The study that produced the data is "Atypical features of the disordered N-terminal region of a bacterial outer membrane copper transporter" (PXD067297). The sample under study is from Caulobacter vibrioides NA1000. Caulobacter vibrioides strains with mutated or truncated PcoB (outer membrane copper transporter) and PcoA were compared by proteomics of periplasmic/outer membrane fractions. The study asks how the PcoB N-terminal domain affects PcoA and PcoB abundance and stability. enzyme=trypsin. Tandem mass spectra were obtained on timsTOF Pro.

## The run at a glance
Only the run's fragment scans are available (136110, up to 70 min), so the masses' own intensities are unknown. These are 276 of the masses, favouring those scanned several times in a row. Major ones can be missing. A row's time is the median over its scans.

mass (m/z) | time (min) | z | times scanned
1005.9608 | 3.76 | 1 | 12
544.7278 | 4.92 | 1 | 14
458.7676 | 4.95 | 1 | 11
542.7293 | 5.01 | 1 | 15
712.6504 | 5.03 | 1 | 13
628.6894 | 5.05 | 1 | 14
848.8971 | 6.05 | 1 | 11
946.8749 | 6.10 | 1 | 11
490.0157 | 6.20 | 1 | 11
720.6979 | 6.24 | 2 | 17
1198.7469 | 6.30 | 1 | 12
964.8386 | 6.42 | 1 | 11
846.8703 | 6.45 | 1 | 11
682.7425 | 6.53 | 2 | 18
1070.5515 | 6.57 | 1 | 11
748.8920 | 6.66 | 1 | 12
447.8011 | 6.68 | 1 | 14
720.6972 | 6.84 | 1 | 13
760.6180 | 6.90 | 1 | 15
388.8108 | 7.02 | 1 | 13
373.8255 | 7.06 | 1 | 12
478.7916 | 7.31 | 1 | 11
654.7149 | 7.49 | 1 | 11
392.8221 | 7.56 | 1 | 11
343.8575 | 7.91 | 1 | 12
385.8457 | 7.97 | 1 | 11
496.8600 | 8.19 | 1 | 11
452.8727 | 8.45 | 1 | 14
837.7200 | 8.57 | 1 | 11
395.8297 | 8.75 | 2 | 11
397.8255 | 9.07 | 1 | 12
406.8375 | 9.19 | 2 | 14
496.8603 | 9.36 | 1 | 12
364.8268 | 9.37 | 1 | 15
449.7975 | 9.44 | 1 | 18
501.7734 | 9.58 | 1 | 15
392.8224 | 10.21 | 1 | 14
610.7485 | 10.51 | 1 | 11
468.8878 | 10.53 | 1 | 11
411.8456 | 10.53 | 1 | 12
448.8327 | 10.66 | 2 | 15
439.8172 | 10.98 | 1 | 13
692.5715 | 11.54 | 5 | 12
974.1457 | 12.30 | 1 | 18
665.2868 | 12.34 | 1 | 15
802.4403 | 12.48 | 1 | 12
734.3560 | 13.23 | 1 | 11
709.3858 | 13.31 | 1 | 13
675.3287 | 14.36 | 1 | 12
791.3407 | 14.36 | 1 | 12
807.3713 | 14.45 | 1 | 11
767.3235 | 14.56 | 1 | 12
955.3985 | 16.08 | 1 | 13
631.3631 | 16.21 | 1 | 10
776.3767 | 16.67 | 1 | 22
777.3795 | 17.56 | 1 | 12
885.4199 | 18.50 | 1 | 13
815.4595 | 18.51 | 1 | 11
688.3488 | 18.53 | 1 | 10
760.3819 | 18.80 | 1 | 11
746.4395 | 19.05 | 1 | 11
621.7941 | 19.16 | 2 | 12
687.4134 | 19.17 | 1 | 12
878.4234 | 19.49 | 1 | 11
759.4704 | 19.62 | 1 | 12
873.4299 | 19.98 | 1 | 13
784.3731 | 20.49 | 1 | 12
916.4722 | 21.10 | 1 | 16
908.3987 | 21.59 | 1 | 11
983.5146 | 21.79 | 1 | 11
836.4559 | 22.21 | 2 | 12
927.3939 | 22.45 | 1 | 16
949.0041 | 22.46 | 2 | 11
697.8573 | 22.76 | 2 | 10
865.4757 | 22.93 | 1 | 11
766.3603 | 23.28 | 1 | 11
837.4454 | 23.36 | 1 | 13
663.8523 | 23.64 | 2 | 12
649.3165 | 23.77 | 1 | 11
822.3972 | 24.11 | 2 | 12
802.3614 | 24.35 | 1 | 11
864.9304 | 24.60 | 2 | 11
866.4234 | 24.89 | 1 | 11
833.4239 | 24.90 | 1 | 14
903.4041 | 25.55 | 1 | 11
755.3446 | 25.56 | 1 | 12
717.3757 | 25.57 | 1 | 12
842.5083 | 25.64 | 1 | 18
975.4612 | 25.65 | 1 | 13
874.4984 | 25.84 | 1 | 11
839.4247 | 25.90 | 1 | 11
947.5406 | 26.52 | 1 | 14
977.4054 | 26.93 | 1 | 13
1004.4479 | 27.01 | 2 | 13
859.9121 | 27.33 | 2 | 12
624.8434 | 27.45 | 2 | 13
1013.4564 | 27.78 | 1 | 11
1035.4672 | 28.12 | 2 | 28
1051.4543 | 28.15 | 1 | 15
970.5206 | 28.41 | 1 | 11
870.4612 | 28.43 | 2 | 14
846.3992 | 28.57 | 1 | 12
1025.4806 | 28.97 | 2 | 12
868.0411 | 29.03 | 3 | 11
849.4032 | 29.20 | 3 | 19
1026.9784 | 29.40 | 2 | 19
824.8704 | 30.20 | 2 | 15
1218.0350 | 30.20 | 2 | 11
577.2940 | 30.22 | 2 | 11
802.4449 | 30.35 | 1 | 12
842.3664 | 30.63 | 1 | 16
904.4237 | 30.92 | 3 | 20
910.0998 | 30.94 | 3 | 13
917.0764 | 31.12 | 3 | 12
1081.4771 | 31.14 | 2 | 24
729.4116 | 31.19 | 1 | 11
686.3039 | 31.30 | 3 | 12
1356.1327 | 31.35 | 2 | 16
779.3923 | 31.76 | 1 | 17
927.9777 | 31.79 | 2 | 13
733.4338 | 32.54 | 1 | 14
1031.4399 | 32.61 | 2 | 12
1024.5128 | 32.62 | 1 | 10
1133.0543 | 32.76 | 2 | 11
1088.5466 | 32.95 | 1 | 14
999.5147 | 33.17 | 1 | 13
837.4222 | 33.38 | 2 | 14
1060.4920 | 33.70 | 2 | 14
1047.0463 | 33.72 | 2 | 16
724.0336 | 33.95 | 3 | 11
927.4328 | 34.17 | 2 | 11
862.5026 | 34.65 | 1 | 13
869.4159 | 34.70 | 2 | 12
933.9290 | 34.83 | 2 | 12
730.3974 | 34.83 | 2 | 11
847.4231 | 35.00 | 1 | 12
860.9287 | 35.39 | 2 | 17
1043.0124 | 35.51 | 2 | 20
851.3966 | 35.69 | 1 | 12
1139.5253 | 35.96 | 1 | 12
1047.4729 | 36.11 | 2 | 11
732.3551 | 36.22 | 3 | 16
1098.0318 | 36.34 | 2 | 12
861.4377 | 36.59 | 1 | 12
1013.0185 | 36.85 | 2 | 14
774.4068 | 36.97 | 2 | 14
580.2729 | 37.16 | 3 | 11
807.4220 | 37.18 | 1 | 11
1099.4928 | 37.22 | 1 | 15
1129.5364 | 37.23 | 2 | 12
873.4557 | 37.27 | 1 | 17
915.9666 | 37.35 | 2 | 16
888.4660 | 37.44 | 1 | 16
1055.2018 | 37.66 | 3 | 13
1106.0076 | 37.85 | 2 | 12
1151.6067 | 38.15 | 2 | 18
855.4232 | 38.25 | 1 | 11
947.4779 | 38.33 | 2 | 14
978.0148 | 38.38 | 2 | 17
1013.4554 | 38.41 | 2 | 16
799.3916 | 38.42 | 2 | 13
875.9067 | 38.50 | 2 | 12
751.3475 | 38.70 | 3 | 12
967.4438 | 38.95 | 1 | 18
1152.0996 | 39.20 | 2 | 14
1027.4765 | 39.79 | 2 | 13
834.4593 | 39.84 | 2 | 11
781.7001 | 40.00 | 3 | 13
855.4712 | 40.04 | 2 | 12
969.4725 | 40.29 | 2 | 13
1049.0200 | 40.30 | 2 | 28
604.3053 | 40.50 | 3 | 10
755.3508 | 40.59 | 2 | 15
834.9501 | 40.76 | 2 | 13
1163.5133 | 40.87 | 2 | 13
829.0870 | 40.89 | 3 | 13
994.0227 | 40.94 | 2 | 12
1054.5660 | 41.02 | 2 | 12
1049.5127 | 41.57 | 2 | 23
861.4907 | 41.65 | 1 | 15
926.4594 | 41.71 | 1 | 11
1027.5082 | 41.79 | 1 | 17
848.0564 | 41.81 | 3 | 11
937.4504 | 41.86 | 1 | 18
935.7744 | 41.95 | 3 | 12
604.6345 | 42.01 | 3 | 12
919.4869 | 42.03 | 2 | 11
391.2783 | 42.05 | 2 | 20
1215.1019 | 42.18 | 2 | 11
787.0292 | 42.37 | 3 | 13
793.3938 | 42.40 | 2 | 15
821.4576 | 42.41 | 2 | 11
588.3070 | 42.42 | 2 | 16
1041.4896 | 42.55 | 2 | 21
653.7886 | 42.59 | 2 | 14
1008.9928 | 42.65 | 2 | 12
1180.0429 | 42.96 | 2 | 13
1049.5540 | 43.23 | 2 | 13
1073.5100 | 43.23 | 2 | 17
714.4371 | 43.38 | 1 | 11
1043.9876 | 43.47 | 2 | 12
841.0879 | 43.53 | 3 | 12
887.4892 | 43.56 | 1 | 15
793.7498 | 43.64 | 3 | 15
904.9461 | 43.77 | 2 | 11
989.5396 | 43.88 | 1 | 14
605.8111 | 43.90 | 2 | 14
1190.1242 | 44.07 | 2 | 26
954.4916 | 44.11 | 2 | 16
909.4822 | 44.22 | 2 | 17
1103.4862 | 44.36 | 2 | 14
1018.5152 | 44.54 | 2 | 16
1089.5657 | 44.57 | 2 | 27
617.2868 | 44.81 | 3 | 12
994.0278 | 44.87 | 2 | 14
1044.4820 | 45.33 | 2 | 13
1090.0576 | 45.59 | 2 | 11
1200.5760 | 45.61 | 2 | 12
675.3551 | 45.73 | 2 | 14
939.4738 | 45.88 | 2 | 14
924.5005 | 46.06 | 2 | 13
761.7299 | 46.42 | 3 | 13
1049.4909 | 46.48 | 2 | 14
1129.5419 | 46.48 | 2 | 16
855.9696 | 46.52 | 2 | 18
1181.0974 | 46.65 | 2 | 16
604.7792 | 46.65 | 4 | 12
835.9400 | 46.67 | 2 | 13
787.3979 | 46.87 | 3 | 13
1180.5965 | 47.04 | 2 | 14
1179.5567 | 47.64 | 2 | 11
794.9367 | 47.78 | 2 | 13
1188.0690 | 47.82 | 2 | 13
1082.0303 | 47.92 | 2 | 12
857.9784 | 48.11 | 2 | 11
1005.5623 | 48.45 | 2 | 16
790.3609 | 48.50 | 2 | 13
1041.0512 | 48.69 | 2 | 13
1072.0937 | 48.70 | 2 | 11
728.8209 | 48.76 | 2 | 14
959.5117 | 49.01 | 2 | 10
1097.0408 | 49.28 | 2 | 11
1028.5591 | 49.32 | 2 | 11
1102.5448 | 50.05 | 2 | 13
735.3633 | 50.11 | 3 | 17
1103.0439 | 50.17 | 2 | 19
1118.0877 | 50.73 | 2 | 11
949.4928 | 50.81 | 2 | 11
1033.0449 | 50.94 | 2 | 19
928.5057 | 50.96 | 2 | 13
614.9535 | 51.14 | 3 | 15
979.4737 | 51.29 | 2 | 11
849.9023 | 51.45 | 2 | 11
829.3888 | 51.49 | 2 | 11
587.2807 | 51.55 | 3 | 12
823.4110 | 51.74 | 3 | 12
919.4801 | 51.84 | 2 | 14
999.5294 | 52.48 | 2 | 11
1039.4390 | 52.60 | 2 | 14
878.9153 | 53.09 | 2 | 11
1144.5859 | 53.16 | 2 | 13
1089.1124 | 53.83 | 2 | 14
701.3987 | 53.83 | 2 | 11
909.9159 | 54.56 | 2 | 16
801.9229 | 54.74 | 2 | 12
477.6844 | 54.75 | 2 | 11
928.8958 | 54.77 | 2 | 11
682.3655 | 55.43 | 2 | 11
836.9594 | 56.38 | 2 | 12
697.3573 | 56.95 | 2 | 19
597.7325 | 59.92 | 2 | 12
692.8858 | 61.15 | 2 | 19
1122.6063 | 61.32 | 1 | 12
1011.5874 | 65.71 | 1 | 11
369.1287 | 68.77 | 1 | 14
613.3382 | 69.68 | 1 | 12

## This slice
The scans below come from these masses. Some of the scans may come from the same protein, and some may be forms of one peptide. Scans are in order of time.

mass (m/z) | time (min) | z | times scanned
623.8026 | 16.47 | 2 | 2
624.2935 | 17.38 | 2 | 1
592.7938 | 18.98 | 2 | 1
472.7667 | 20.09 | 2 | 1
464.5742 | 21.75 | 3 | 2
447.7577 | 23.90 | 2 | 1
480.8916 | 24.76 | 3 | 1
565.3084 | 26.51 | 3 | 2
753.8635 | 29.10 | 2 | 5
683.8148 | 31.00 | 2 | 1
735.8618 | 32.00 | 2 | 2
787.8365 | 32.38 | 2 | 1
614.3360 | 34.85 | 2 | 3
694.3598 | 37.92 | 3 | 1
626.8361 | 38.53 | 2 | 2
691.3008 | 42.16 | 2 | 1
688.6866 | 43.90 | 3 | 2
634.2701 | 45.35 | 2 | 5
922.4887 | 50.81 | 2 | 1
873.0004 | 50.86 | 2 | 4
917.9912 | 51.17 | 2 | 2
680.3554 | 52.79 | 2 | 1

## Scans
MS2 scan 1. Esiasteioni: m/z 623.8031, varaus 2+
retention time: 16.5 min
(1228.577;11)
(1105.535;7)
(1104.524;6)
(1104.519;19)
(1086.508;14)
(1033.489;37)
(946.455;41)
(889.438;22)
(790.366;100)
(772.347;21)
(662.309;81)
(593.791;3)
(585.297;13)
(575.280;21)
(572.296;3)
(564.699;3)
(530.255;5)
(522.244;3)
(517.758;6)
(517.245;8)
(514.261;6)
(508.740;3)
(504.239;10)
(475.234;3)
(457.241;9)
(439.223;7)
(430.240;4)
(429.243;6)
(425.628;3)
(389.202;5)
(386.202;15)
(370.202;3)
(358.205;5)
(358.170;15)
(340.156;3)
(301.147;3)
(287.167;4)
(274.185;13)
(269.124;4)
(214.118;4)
Ion assignments: 274.185 (y2 +VR), 504.239 (y4 +DD), 575.280 (y5 +A), 662.309 (y6 +S), 790.366 (y7 +Q), 889.438 (y8 +V), 946.455 (y9 +G), 1033.489 (y10 +S), 517.245 (y10 2+), 1104.524 (y11 +A), 214.118 (b3 +AAA), 301.147 (b4 +S), 358.170 (b5 +G), 457.241 (b6 +V), 585.297 (b7 +Q), 772.347 (y7-H2O), 508.740 (y10-NH3 2+), 1086.508 (y11-H2O), 340.156 (b5-H2O), 439.223 (b6-H2O), 429.243 (a6), 386.202 (int VQSA), 1105.535 (y11 M+1)
Putative peptide: AAASGVQSADDVR
Confidence in the match: confident, 99%
Close rivals: nothing close

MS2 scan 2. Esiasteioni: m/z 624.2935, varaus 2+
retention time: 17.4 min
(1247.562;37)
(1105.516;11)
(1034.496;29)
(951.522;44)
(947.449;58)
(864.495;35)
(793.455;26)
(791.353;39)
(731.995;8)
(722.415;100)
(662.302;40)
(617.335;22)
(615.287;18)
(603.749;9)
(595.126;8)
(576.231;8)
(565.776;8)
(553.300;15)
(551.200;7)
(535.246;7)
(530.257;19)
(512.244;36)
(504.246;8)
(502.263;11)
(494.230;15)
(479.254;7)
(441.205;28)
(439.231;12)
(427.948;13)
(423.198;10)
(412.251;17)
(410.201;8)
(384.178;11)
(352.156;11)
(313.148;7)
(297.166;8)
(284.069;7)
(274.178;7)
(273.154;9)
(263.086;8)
Relative to scan 1, the neutral mass is about 0.98 Da heavier. Recurring here: scan 1's y4 and y6. Shifted by that mass: that scan's y7 to 791.353, y9 to 947.449, y11 to 1105.516.
Ion assignments: 504.246 (y4), 662.302 (y6 +SA), 791.353 (y7 +Q[+0.9840]), 947.449 (y9 +GV), 1105.516 (y11 +AS), 439.231 (b6-H2O), 615.287 (parent-H2O 2+)
Putative peptide: AAASGVQ[+0.9840]SADDVR
Confidence in the match: fairly confident, 90%
Close rivals: nothing close

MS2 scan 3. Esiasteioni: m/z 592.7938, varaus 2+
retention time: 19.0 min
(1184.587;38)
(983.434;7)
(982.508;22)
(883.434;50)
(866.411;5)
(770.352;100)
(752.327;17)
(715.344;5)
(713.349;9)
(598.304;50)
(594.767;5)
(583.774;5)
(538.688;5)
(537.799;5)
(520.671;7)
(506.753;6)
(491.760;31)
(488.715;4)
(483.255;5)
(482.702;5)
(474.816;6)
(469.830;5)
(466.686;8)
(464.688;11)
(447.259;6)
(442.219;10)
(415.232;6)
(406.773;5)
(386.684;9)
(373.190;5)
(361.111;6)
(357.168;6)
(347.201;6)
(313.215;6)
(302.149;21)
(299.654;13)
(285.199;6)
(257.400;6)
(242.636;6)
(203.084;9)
Ion assignments: 347.201 (y3 +ATR), 598.304 (y6 +GGH), 299.654 (y6 2+), 357.168 (y7 2+ +D), 770.352 (y8 +G), 883.434 (y9 +L), 442.219 (y9 2+), 982.508 (y10 +V), 491.760 (y10 2+), 203.084 (b2 +AM), 302.149 (b3 +V), 415.232 (b4 +L), 866.411 (y9-NH3)
Putative peptide: AMVLGDGGHATR
Confidence in the match: confident, 99%
Close rivals: nothing close

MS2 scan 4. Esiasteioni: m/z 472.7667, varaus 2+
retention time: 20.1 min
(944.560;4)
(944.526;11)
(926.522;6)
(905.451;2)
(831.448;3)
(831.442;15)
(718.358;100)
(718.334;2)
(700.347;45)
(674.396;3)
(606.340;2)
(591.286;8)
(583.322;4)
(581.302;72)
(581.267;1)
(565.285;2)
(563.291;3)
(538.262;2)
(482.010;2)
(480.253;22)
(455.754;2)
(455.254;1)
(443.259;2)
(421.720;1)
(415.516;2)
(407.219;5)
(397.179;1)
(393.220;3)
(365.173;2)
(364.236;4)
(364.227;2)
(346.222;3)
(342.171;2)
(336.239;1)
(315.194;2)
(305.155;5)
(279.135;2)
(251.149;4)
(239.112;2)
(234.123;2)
Ion assignments: 393.220 (y3 +AFR), 480.253 (y4 +S), 581.302 (y5 +T), 718.358 (y6 +H), 831.448 (y7 +I), 364.236 (b3 +IIH), 305.155 (y2-NH3), 563.291 (y5-H2O), 700.347 (y6-H2O), 407.219 (y7-H2O 2+), 346.222 (b3-H2O), 336.239 (a3), 944.526 (parent), 239.112 (int HT), 251.149 (int IH), 397.179 (int HTSA)
Putative peptide: IIHTSAFR
Confidence in the match: confident, 99%
Close rivals: nothing close

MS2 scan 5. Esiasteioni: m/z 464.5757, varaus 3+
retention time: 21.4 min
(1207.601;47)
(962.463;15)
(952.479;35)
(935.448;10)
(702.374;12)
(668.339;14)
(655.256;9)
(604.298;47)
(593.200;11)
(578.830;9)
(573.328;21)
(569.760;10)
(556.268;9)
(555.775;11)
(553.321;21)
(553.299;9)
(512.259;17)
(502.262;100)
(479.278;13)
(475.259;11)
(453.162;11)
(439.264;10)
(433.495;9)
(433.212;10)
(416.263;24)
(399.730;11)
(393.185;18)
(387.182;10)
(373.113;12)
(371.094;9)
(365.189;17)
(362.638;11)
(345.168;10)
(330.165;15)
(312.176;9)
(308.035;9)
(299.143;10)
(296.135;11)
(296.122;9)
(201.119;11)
Ion assignments: 416.263 (y4), 553.321 (y5 +H), 668.339 (y6 +D), 952.479 (y8 +HF), 512.259 (y9 2+ +A), 555.775 (y10 2+ +S), 1207.601 (y11 +P), 604.298 (y11 2+), 935.448 (y8-NH3), 296.135 (int SAH), 393.185 (int PSAH)
Putative peptide: IAPSAHFDHGLAR
Confidence in the match: confident, 99%
Close rivals: nothing close

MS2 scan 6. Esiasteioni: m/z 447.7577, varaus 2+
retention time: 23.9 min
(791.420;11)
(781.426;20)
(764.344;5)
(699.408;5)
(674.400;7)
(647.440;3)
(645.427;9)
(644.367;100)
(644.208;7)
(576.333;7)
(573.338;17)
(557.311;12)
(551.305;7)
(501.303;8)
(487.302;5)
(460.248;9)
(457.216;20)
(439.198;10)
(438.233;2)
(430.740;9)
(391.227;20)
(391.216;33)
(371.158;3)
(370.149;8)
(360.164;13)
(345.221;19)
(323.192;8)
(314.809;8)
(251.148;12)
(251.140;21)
Ion assignments: 345.221 (y3 +GLR), 460.248 (y4 +N[+0.9840]), 644.367 (y6 +AL), 781.426 (y7 +H), 391.216 (y7 2+), 251.148 (b2 +LH)
Putative peptide: LHALN[+0.9840]GLR
Confidence in the match: confident, 99%
Close rivals: nothing close

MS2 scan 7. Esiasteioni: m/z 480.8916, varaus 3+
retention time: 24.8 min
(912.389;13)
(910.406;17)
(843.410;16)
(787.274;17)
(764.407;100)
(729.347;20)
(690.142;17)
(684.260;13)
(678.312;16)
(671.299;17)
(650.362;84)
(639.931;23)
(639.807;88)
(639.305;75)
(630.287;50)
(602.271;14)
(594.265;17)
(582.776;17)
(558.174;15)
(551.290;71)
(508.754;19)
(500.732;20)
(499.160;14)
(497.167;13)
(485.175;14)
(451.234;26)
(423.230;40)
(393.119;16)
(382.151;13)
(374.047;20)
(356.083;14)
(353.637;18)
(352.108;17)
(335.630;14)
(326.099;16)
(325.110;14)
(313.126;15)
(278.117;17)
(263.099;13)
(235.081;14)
Ion assignments: 423.230 (y3 +TFR), 551.290 (y4 +Q), 650.362 (y5 +V), 764.407 (y6 +N), 451.234 (y7 2+ +H), 508.754 (y8 2+ +D), 639.305 (y11 2+ +GGF), 278.117 (b3 +YGG), 602.271 (y10-NH3 2+), 630.287 (y11-H2O 2+), 639.807 (y11 2+ M+1)
Putative peptide: YGGFDHNVQTFR
Confidence in the match: confident, 99%
Close rivals: nothing close

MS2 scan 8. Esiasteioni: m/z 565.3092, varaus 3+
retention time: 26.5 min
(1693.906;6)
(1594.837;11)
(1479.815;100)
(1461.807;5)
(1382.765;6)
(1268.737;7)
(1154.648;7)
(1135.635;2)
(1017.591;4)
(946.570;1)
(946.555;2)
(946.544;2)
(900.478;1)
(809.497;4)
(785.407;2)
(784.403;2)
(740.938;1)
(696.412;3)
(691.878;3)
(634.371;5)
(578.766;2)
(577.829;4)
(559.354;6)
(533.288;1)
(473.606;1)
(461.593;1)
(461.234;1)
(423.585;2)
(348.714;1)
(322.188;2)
Ion assignments: 559.354 (y5), 696.412 (y6 +H), 348.714 (y6 2+), 809.497 (y7 +L), 946.555 (y8 +H), 1017.591 (y9 +A), 1154.648 (y10 +H), 577.829 (y10 2+), 634.371 (y11 2+ +L), 1382.765 (y12 +D), 691.878 (y12 2+), 461.593 (y12 3+), 1479.815 (y13 +P), 1594.837 (y14 +D), 1461.807 (y13-H2O), 1693.906 (parent), 322.188 (int LHA)
Putative peptide: VDPDLHAHLHGLITR
Confidence in the match: confident, 99%
Close rivals: nothing close

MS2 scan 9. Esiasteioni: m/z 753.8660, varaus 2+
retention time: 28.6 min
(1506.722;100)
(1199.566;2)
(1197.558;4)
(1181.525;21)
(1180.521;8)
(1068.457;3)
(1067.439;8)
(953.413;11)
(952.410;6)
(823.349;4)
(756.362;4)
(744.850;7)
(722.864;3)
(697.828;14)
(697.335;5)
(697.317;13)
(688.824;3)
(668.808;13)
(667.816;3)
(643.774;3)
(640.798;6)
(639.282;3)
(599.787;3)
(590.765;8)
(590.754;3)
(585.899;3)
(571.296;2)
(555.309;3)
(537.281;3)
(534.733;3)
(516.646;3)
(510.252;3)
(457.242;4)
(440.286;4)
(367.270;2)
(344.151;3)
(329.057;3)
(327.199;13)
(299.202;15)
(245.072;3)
Ion assignments: 457.242 (y3 +FYK), 952.410 (y7), 1067.439 (y8 +D), 1180.521 (y9 +L), 590.765 (y9 2+), 668.808 (y11 2+ +GV), 697.317 (y12 2+ +G), 327.199 (b4), 440.286 (b5 +L), 555.309 (b6 +D), 1197.558 (b11), 744.850 (parent-H2O 2+), 1506.722 (parent)
Putative peptide: LGGVLDEDHNFYK
Confidence in the match: confident, 99%
Close rivals: nothing close

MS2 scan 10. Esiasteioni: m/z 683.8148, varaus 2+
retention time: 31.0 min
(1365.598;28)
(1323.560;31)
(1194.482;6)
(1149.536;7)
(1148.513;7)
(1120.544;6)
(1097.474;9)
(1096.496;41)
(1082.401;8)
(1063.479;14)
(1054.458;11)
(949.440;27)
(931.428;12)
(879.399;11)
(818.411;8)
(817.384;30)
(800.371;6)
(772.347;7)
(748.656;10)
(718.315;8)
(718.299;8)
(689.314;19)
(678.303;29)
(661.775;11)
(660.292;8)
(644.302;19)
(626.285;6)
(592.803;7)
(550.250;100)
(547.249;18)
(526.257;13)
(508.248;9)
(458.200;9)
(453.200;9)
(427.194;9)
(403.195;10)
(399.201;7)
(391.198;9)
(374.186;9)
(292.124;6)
Ion assignments: 453.200 (y4), 550.250 (y5 +P), 678.303 (y6 +Q), 1096.496 (y10), 526.257 (b6), 689.314 (b7 +Y), 817.384 (b8 +Q), 660.292 (y6-H2O), 508.248 (b6-H2O), 800.371 (b8-NH3), 403.195 (int PSFA), 547.249 (int PSAYQ), 644.302 (int PSAYQP)
Putative peptide: GNVPSAYQPSFAE
Confidence in the match: fairly confident, 90%
Close rivals: nothing close

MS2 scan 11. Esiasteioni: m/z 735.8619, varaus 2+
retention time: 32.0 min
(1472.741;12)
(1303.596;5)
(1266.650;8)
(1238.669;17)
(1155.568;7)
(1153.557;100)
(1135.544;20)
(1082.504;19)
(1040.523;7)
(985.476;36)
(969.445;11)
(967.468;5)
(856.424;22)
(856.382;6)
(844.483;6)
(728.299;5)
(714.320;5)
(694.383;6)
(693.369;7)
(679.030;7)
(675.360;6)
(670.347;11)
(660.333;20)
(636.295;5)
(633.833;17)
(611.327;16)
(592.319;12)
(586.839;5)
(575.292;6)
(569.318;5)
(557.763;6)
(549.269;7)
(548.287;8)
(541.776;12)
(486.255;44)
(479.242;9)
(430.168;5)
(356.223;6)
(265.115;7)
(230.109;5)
Ion assignments: 486.255 (y5), 479.242 (b5), 592.319 (b6 +L), 693.369 (b7 +T), 856.424 (b8 +Y), 985.476 (b9 +E), 541.776 (b10 2+ +P), 1153.557 (b11 +A), 1266.650 (b12 +L), 633.833 (b12 2+), 575.292 (b6-NH3), 675.360 (b7-H2O), 967.468 (b9-H2O), 1135.544 (b11-H2O), 660.333 (b13-H2O 2+)
Putative peptide: QGHVGLTYEPALAD
Confidence in the match: confident, 99%
Close rivals: nothing close

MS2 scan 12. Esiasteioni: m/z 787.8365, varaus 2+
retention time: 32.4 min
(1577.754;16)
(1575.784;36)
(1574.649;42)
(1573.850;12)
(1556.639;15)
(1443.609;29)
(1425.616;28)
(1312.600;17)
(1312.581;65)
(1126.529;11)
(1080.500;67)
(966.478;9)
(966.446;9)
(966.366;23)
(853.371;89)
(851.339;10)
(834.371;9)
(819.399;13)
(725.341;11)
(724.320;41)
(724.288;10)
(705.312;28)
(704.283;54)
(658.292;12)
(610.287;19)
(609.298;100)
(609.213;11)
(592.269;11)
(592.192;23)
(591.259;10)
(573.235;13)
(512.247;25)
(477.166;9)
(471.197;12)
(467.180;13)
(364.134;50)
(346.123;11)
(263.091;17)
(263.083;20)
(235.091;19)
Ion assignments: 512.247 (y4), 609.298 (y5 +P), 724.320 (y6 +D), 853.371 (y7 +E), 966.446 (y8 +L), 1080.500 (y9 +N), 1312.581 (y11 +TM), 1443.609 (y12 +M), 263.091 (b2 +MM), 364.134 (b3 +T), 609.213 (b5 +MN), 851.339 (b7 +LE), 966.366 (b8 +D), 592.269 (y5-NH3), 1425.616 (y12-H2O), 346.123 (b3-H2O), 477.166 (b4-H2O), 592.192 (b5-NH3), 704.283 (b6-H2O), 705.312 (b12-H2O 2+), 235.091 (a2), 1574.649 (parent)
Putative peptide: MMTMNLEDPHQVE
Confidence in the match: confident, 99%
Close rivals: nothing close

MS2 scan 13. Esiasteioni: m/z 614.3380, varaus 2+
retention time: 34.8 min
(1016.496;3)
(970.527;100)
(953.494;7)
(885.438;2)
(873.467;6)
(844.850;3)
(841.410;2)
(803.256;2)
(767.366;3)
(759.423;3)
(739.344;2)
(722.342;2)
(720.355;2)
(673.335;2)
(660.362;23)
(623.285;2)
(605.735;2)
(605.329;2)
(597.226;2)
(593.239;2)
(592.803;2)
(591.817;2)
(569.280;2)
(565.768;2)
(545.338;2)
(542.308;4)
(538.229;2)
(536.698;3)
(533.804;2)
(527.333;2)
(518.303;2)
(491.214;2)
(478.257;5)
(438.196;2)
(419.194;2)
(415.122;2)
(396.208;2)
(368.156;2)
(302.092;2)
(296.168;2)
Ion assignments: 545.338 (y5), 660.362 (y6 +D), 759.423 (y7 +V), 873.467 (y8 +N), 970.527 (y9 +P), 542.308 (y10 2+ +L), 527.333 (y5-H2O), 953.494 (y9-NH3), 533.804 (y10-NH3 2+), 605.329 (parent-H2O 2+)
Putative peptide: SGLPNVDTLGVR
Confidence in the match: confident, 99%
Close rivals: nothing close

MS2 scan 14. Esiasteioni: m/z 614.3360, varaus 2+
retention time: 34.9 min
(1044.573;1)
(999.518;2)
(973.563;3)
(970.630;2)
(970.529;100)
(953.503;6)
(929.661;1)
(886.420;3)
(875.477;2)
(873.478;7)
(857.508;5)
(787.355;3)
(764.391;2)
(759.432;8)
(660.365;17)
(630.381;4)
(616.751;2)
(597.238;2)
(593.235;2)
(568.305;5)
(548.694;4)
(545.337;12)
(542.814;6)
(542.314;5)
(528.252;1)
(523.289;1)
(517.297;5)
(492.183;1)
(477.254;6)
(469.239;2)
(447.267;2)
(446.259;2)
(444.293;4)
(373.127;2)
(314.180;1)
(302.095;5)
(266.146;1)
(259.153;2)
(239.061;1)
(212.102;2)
Same precursor as scan 13 and at about the same time. Recurring here: that scan's y5, y6, y7, y8, y9 and y10 2+.
Ion assignments: 444.293 (y4), 545.337 (y5 +T), 660.365 (y6 +D), 759.432 (y7 +V), 873.478 (y8 +N), 970.529 (y9 +P), 542.314 (y10 2+ +L), 469.239 (b5), 568.305 (b6 +V), 314.180 (y3-NH3), 953.503 (y9-NH3), 477.254 (y9-NH3 2+), 212.102 (int PN), 542.814 (y10 2+ M+1)
Putative peptide: SGLPNVDTLGVR
Confidence in the match: confident, 99%
Close rivals: nothing close

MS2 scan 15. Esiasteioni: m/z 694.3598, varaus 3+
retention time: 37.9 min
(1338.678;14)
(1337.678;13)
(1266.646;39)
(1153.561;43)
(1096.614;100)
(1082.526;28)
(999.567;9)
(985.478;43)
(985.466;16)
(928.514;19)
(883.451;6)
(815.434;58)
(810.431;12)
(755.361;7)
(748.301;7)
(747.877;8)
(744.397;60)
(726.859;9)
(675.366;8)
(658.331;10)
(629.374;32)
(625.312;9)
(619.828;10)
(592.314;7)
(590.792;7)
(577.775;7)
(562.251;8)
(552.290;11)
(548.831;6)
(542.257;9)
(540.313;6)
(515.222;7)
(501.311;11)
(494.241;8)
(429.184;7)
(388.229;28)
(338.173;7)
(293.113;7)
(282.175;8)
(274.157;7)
Compared with scan 11, the neutral mass is about 610.35 Da heavier. Recurring here: scan 11's b6, b9, b11 and b12. Moved by the same mass: that scan's y5 to 1096.614 (y12 here).
Ion assignments: 388.229 (y4), 501.311 (y5 +L), 629.374 (y7 +GA), 744.397 (y8 +D), 815.434 (y9 +A), 928.514 (y10 +L), 999.567 (y11 +A), 1096.614 (y12 +P), 592.314 (b6), 985.478 (b9 +TYE), 1082.526 (b10 +P), 1153.561 (b11 +A), 1266.646 (b12 +L), 1337.678 (b13 +A), 726.859 (b14 2+ +D), 755.361 (b15 2+ +G), 675.366 (b7-H2O), 625.312 (b12-NH3 2+), 293.113 (int YE), 1338.678 (b13 M+1)
Putative peptide: QGHVGLTYEPALADGALAAAR
Confidence in the match: confident, 99%
Close rivals: nothing close

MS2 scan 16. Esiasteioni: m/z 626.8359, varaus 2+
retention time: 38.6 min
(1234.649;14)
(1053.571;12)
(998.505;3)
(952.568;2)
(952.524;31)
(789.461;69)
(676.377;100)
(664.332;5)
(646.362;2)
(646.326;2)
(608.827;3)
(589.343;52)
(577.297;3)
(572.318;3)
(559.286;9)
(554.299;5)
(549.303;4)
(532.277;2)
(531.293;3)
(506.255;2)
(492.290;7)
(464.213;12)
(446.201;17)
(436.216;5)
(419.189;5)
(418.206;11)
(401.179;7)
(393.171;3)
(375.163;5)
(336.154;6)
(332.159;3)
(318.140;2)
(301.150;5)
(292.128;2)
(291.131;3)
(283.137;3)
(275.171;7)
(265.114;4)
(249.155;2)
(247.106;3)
Ion assignments: 492.290 (y4), 589.343 (y5 +P), 676.377 (y6 +S), 789.461 (y7 +I), 952.524 (y8 +Y), 1053.571 (y9 +T), 301.150 (b4), 464.213 (b5 +Y), 577.297 (b6 +I), 664.332 (b7 +S), 572.318 (y5-NH3), 554.299 (y10-NH3 2+), 283.137 (b4-H2O), 446.201 (b5-H2O), 559.286 (b6-H2O), 436.216 (a5), 549.303 (a6), 332.159 (int SPF), 336.154 (int ATY)
Putative peptide: AGATYISPFIGR
Confidence in the match: confident, 99%
Close rivals: nothing close

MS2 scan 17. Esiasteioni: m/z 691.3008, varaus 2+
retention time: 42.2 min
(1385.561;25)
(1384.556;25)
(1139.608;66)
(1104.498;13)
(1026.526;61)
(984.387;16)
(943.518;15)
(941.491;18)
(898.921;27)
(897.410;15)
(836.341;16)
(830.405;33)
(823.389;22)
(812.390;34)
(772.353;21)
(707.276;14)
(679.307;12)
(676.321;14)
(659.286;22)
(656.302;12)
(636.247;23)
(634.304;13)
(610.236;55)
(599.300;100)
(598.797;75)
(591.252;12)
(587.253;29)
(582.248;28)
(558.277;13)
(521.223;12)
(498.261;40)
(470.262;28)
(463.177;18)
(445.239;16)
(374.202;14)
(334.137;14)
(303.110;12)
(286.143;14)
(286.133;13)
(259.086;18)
Ion assignments: 610.236 (y5), 286.143 (b3 +DGL), 470.262 (b5 +IA), 772.353 (b8 +C[+57.0215]AA)
Putative peptide: DGLIAC[+57.0215]AAFADEE
Confidence in the match: tentative, 50%
Close rivals: nothing close

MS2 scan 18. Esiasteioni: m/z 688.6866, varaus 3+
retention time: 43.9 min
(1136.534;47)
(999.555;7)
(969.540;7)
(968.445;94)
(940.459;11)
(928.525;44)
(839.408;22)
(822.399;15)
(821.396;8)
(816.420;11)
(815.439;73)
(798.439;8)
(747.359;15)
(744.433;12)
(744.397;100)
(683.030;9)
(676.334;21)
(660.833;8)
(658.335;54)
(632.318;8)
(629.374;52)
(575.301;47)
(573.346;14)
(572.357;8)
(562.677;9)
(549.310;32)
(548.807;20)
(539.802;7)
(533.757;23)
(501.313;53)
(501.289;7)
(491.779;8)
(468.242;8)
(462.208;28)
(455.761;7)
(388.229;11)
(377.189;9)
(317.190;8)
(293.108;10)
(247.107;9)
Against scan 15, this peptide measures about 17.02 Da lighter. The peaks in common include that scan's y4, y5, y7, y8, y9, y10 and y11. Shifted by that mass: scan 15's b6 to 575.301, b9 to 968.445, b11 to 1136.534.
Ion assignments: 317.190 (y3 +AAR), 388.229 (y4 +A), 501.313 (y5 +L), 572.357 (y6 +A), 629.374 (y7 +G), 744.397 (y8 +D), 815.439 (y9 +A), 928.525 (y10 +L), 999.555 (y11 +A), 548.807 (y12 2+ +P), 462.208 (b5), 575.301 (b6 +L), 676.334 (b7 +T), 839.408 (b8 +Y), 968.445 (b9 +E), 1136.534 (b11 +PA), 660.833 (b13 2+ +LA), 455.761 (y10-H2O 2+), 539.802 (y12-H2O 2+), 658.335 (b7-H2O), 821.396 (b8-H2O), 468.242 (int PALAD)
Putative peptide: [-17.0265]-QGHVGLTYEPALADGALAAAR
Confidence in the match: confident, 99%
Close rivals: nothing close

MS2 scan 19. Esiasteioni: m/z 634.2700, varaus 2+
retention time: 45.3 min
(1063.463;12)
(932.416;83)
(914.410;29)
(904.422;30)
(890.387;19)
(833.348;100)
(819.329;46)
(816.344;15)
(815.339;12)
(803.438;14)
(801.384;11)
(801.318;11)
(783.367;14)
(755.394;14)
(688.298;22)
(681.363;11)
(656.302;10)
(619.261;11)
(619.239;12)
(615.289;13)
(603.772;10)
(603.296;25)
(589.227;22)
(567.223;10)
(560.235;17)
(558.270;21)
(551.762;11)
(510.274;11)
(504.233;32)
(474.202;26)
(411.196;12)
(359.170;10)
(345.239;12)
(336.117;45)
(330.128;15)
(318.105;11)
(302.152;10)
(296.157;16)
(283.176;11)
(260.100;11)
Ion assignments: 336.117 (y3 +MGE), 302.152 (b3 +MIG), 504.233 (b5 +AM), 603.296 (b6 +V), 833.348 (b8 +DD), 932.416 (b9 +V), 1063.463 (b10 +M), 318.105 (y3-H2O), 815.339 (b8-H2O), 914.410 (b9-H2O), 904.422 (a9), 330.128 (int VDD), 359.170 (int GAMV)
Putative peptide: MIGAMVDDVMGE
Confidence in the match: confident, 99%
Close rivals: nothing close

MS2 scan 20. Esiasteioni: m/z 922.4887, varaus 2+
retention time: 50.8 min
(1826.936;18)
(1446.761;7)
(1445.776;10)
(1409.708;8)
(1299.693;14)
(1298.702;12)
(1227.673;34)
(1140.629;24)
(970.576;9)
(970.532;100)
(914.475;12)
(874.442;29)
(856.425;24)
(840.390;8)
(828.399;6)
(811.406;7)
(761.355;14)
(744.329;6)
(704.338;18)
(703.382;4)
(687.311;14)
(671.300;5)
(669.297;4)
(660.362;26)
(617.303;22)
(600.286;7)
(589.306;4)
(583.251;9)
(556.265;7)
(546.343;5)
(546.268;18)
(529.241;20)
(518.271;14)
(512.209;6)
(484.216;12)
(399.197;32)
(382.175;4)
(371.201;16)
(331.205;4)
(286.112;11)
Ion assignments: 331.205 (y3 +GVR), 660.362 (y6 +DTL), 970.532 (y9 +PNV), 1140.629 (y11 +GL), 1227.673 (y12 +S), 1298.702 (y13 +A), 1445.776 (y14 +F), 286.112 (b3 +GNN), 399.197 (b4 +L), 546.268 (b5 +F), 617.303 (b6 +A), 704.338 (b7 +S), 761.355 (b8 +G), 874.442 (b9 +L), 382.175 (b4-NH3), 529.241 (b5-NH3), 600.286 (b6-NH3), 687.311 (b7-NH3), 744.329 (b8-NH3), 856.425 (b9-H2O), 371.201 (a4), 518.271 (a5), 589.306 (a6)
Putative peptide: GNNLFASGLPNVDTLGVR
Confidence in the match: confident, 99%
Close rivals: nothing close

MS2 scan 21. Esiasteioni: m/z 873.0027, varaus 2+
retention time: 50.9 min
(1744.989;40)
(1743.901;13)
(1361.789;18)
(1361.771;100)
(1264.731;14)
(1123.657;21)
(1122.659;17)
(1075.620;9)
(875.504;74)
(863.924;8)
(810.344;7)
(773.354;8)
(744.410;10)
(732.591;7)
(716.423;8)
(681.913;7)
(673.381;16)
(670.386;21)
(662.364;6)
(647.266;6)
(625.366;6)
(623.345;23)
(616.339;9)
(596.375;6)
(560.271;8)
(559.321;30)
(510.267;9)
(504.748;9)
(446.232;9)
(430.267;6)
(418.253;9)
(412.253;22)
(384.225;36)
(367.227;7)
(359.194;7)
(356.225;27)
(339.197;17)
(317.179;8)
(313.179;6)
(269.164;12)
Ion assignments: 670.386 (y6), 1122.659 (y10), 1264.731 (y12 +AA), 1361.771 (y13 +P), 384.225 (b5), 623.345 (b8 +PAA), 1075.620 (b12), 1744.989 (parent), 1123.657 (y10 M+1)
Putative peptide: AAAGLPAAPLEIPLTPSR
Confidence in the match: tentative, 60%
Close rivals: nothing close

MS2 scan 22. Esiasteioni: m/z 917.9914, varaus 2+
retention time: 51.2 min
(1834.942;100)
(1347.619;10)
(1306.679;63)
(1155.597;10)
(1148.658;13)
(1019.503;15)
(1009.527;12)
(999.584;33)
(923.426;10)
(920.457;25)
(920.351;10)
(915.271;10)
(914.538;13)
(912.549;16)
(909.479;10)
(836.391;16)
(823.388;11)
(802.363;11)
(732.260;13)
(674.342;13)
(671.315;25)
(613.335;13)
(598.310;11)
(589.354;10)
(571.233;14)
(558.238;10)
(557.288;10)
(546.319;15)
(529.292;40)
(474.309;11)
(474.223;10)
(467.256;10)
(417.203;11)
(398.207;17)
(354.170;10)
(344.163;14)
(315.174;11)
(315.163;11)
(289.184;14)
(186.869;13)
Ion assignments: 289.184 (y3 +AAK), 912.549 (y9), 999.584 (y10 +S), 1306.679 (y12 +C[+57.0215]F), 315.163 (b3 +TNV), 529.292 (b5 +TL), 836.391 (b7 +C[+57.0215]F), 923.426 (b8 +S), 398.207 (b4-H2O), 671.315 (b6-H2O), 909.479 (parent-NH3 2+)
Putative peptide: TNVTLC[+57.0215]FSPTQALLAAK
Confidence in the match: fairly confident, 90%
Close rivals: nothing close

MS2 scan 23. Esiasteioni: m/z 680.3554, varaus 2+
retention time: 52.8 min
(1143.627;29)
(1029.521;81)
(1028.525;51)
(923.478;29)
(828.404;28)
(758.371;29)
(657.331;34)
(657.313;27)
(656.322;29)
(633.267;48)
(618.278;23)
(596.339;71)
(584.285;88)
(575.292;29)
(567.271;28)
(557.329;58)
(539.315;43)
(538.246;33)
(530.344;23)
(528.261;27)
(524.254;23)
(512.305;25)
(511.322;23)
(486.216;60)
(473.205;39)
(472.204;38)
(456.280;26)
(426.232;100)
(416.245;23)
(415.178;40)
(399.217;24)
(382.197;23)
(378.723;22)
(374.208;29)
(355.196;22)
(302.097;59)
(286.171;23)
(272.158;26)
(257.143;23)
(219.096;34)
Ion assignments: 219.096 (y2 +AE), 633.267 (y6), 272.158 (b3 +SLA), 557.329 (b6 +TAL), 1028.525 (b11), 355.196 (b4-H2O), 426.232 (b5-H2O), 539.315 (b6-H2O), 596.339 (b7-H2O), 302.097 (int DAD), 415.178 (int LDAD)
Putative peptide: SLATALGLDADLAE
Confidence in the match: fairly confident, 90%
Close rivals: nothing close

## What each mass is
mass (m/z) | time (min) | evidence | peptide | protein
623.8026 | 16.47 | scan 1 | AAASGVQSADDVR | CCNA_02087
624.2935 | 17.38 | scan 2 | AAASGVQ[+0.9840]SADDVR | CCNA_02087
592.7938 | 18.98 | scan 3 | AMVLGDGGHATR | fzlC
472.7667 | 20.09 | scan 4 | IIHTSAFR | CCNA_02087
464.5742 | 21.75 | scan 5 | IAPSAHFDHGLAR | fzlC
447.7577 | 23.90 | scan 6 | LHALN[+0.9840]GLR | Carboxypeptidase G2 (A0A0H3C8N3)
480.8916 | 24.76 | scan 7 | YGGFDHNVQTFR | CCNA_02087
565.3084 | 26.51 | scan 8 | VDPDLHAHLHGLITR | Carboxypeptidase G2 (A0A0H3C8N3)
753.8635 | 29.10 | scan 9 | LGGVLDEDHNFYK | motA
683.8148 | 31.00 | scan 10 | GNVPSAYQPSFAE | motA
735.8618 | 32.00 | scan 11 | QGHVGLTYEPALAD | Carboxypeptidase G2 (A0A0H3C8N3)
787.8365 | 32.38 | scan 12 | MMTMNLEDPHQVE | motA
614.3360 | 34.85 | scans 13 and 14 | SGLPNVDTLGVR | Carboxypeptidase G2 (A0A0H3C8N3)
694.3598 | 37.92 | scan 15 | QGHVGLTYEPALADGALAAAR | Carboxypeptidase G2 (A0A0H3C8N3)
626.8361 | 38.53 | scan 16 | AGATYISPFIGR | tal
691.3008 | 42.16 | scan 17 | DGLIAC[+57.0215]AAFADEE (uncertain) | tal, if the peptide is right
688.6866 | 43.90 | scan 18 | [-17.0265]-QGHVGLTYEPALADGALAAAR | Carboxypeptidase G2 (A0A0H3C8N3)
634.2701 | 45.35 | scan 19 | MIGAMVDDVMGE | CCNA_02087
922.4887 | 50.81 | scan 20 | GNNLFASGLPNVDTLGVR | Carboxypeptidase G2 (A0A0H3C8N3)
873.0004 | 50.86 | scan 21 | AAAGLPAAPLEIPLTPSR (uncertain) | Carboxypeptidase G2 (A0A0H3C8N3), if the peptide is right
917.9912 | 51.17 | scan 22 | TNVTLC[+57.0215]FSPTQALLAAK | tal
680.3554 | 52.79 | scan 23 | SLATALGLDADLAE | CCNA_02087

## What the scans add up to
- Scans 1, 2, 4, 7, 19 and 23: 5 peptides of Deoxyguanosinetriphosphate triphosphohydrolase-like protein (CCNA_02087, B8GX62). These scans cover residues 43-50, 83-96, 124-135, 261-272 and 277-289 of its 394 residues.
- Scans 3 and 5: 2 peptides of FtsZ-localized protein C (fzlC, A0A0H3C3S1). These scans cover residues 234-245 and 536-548 of its 576 residues.
- Scans 6, 8, 11, 13, 14, 15, 18 and 20: 6 peptides of Carboxypeptidase G2 (CCNA_01677, A0A0H3C8N3). These scans cover residues 182-202, 240-247, 298-312 and 350-367 of its 414 residues. Scan 21 may belong here too.
- Scans 9, 10 and 12: 3 peptides of Chemotaxis motA protein (motA, A0A0H3C5K4). These scans cover residues 134-146, 229-241 and 265-277 of its 288 residues.
- Scans 16 and 22: 2 peptides of Probable transaldolase (tal, B8H6D3). These scans cover residues 104-132 of its 217 residues. Scan 17 may belong here too.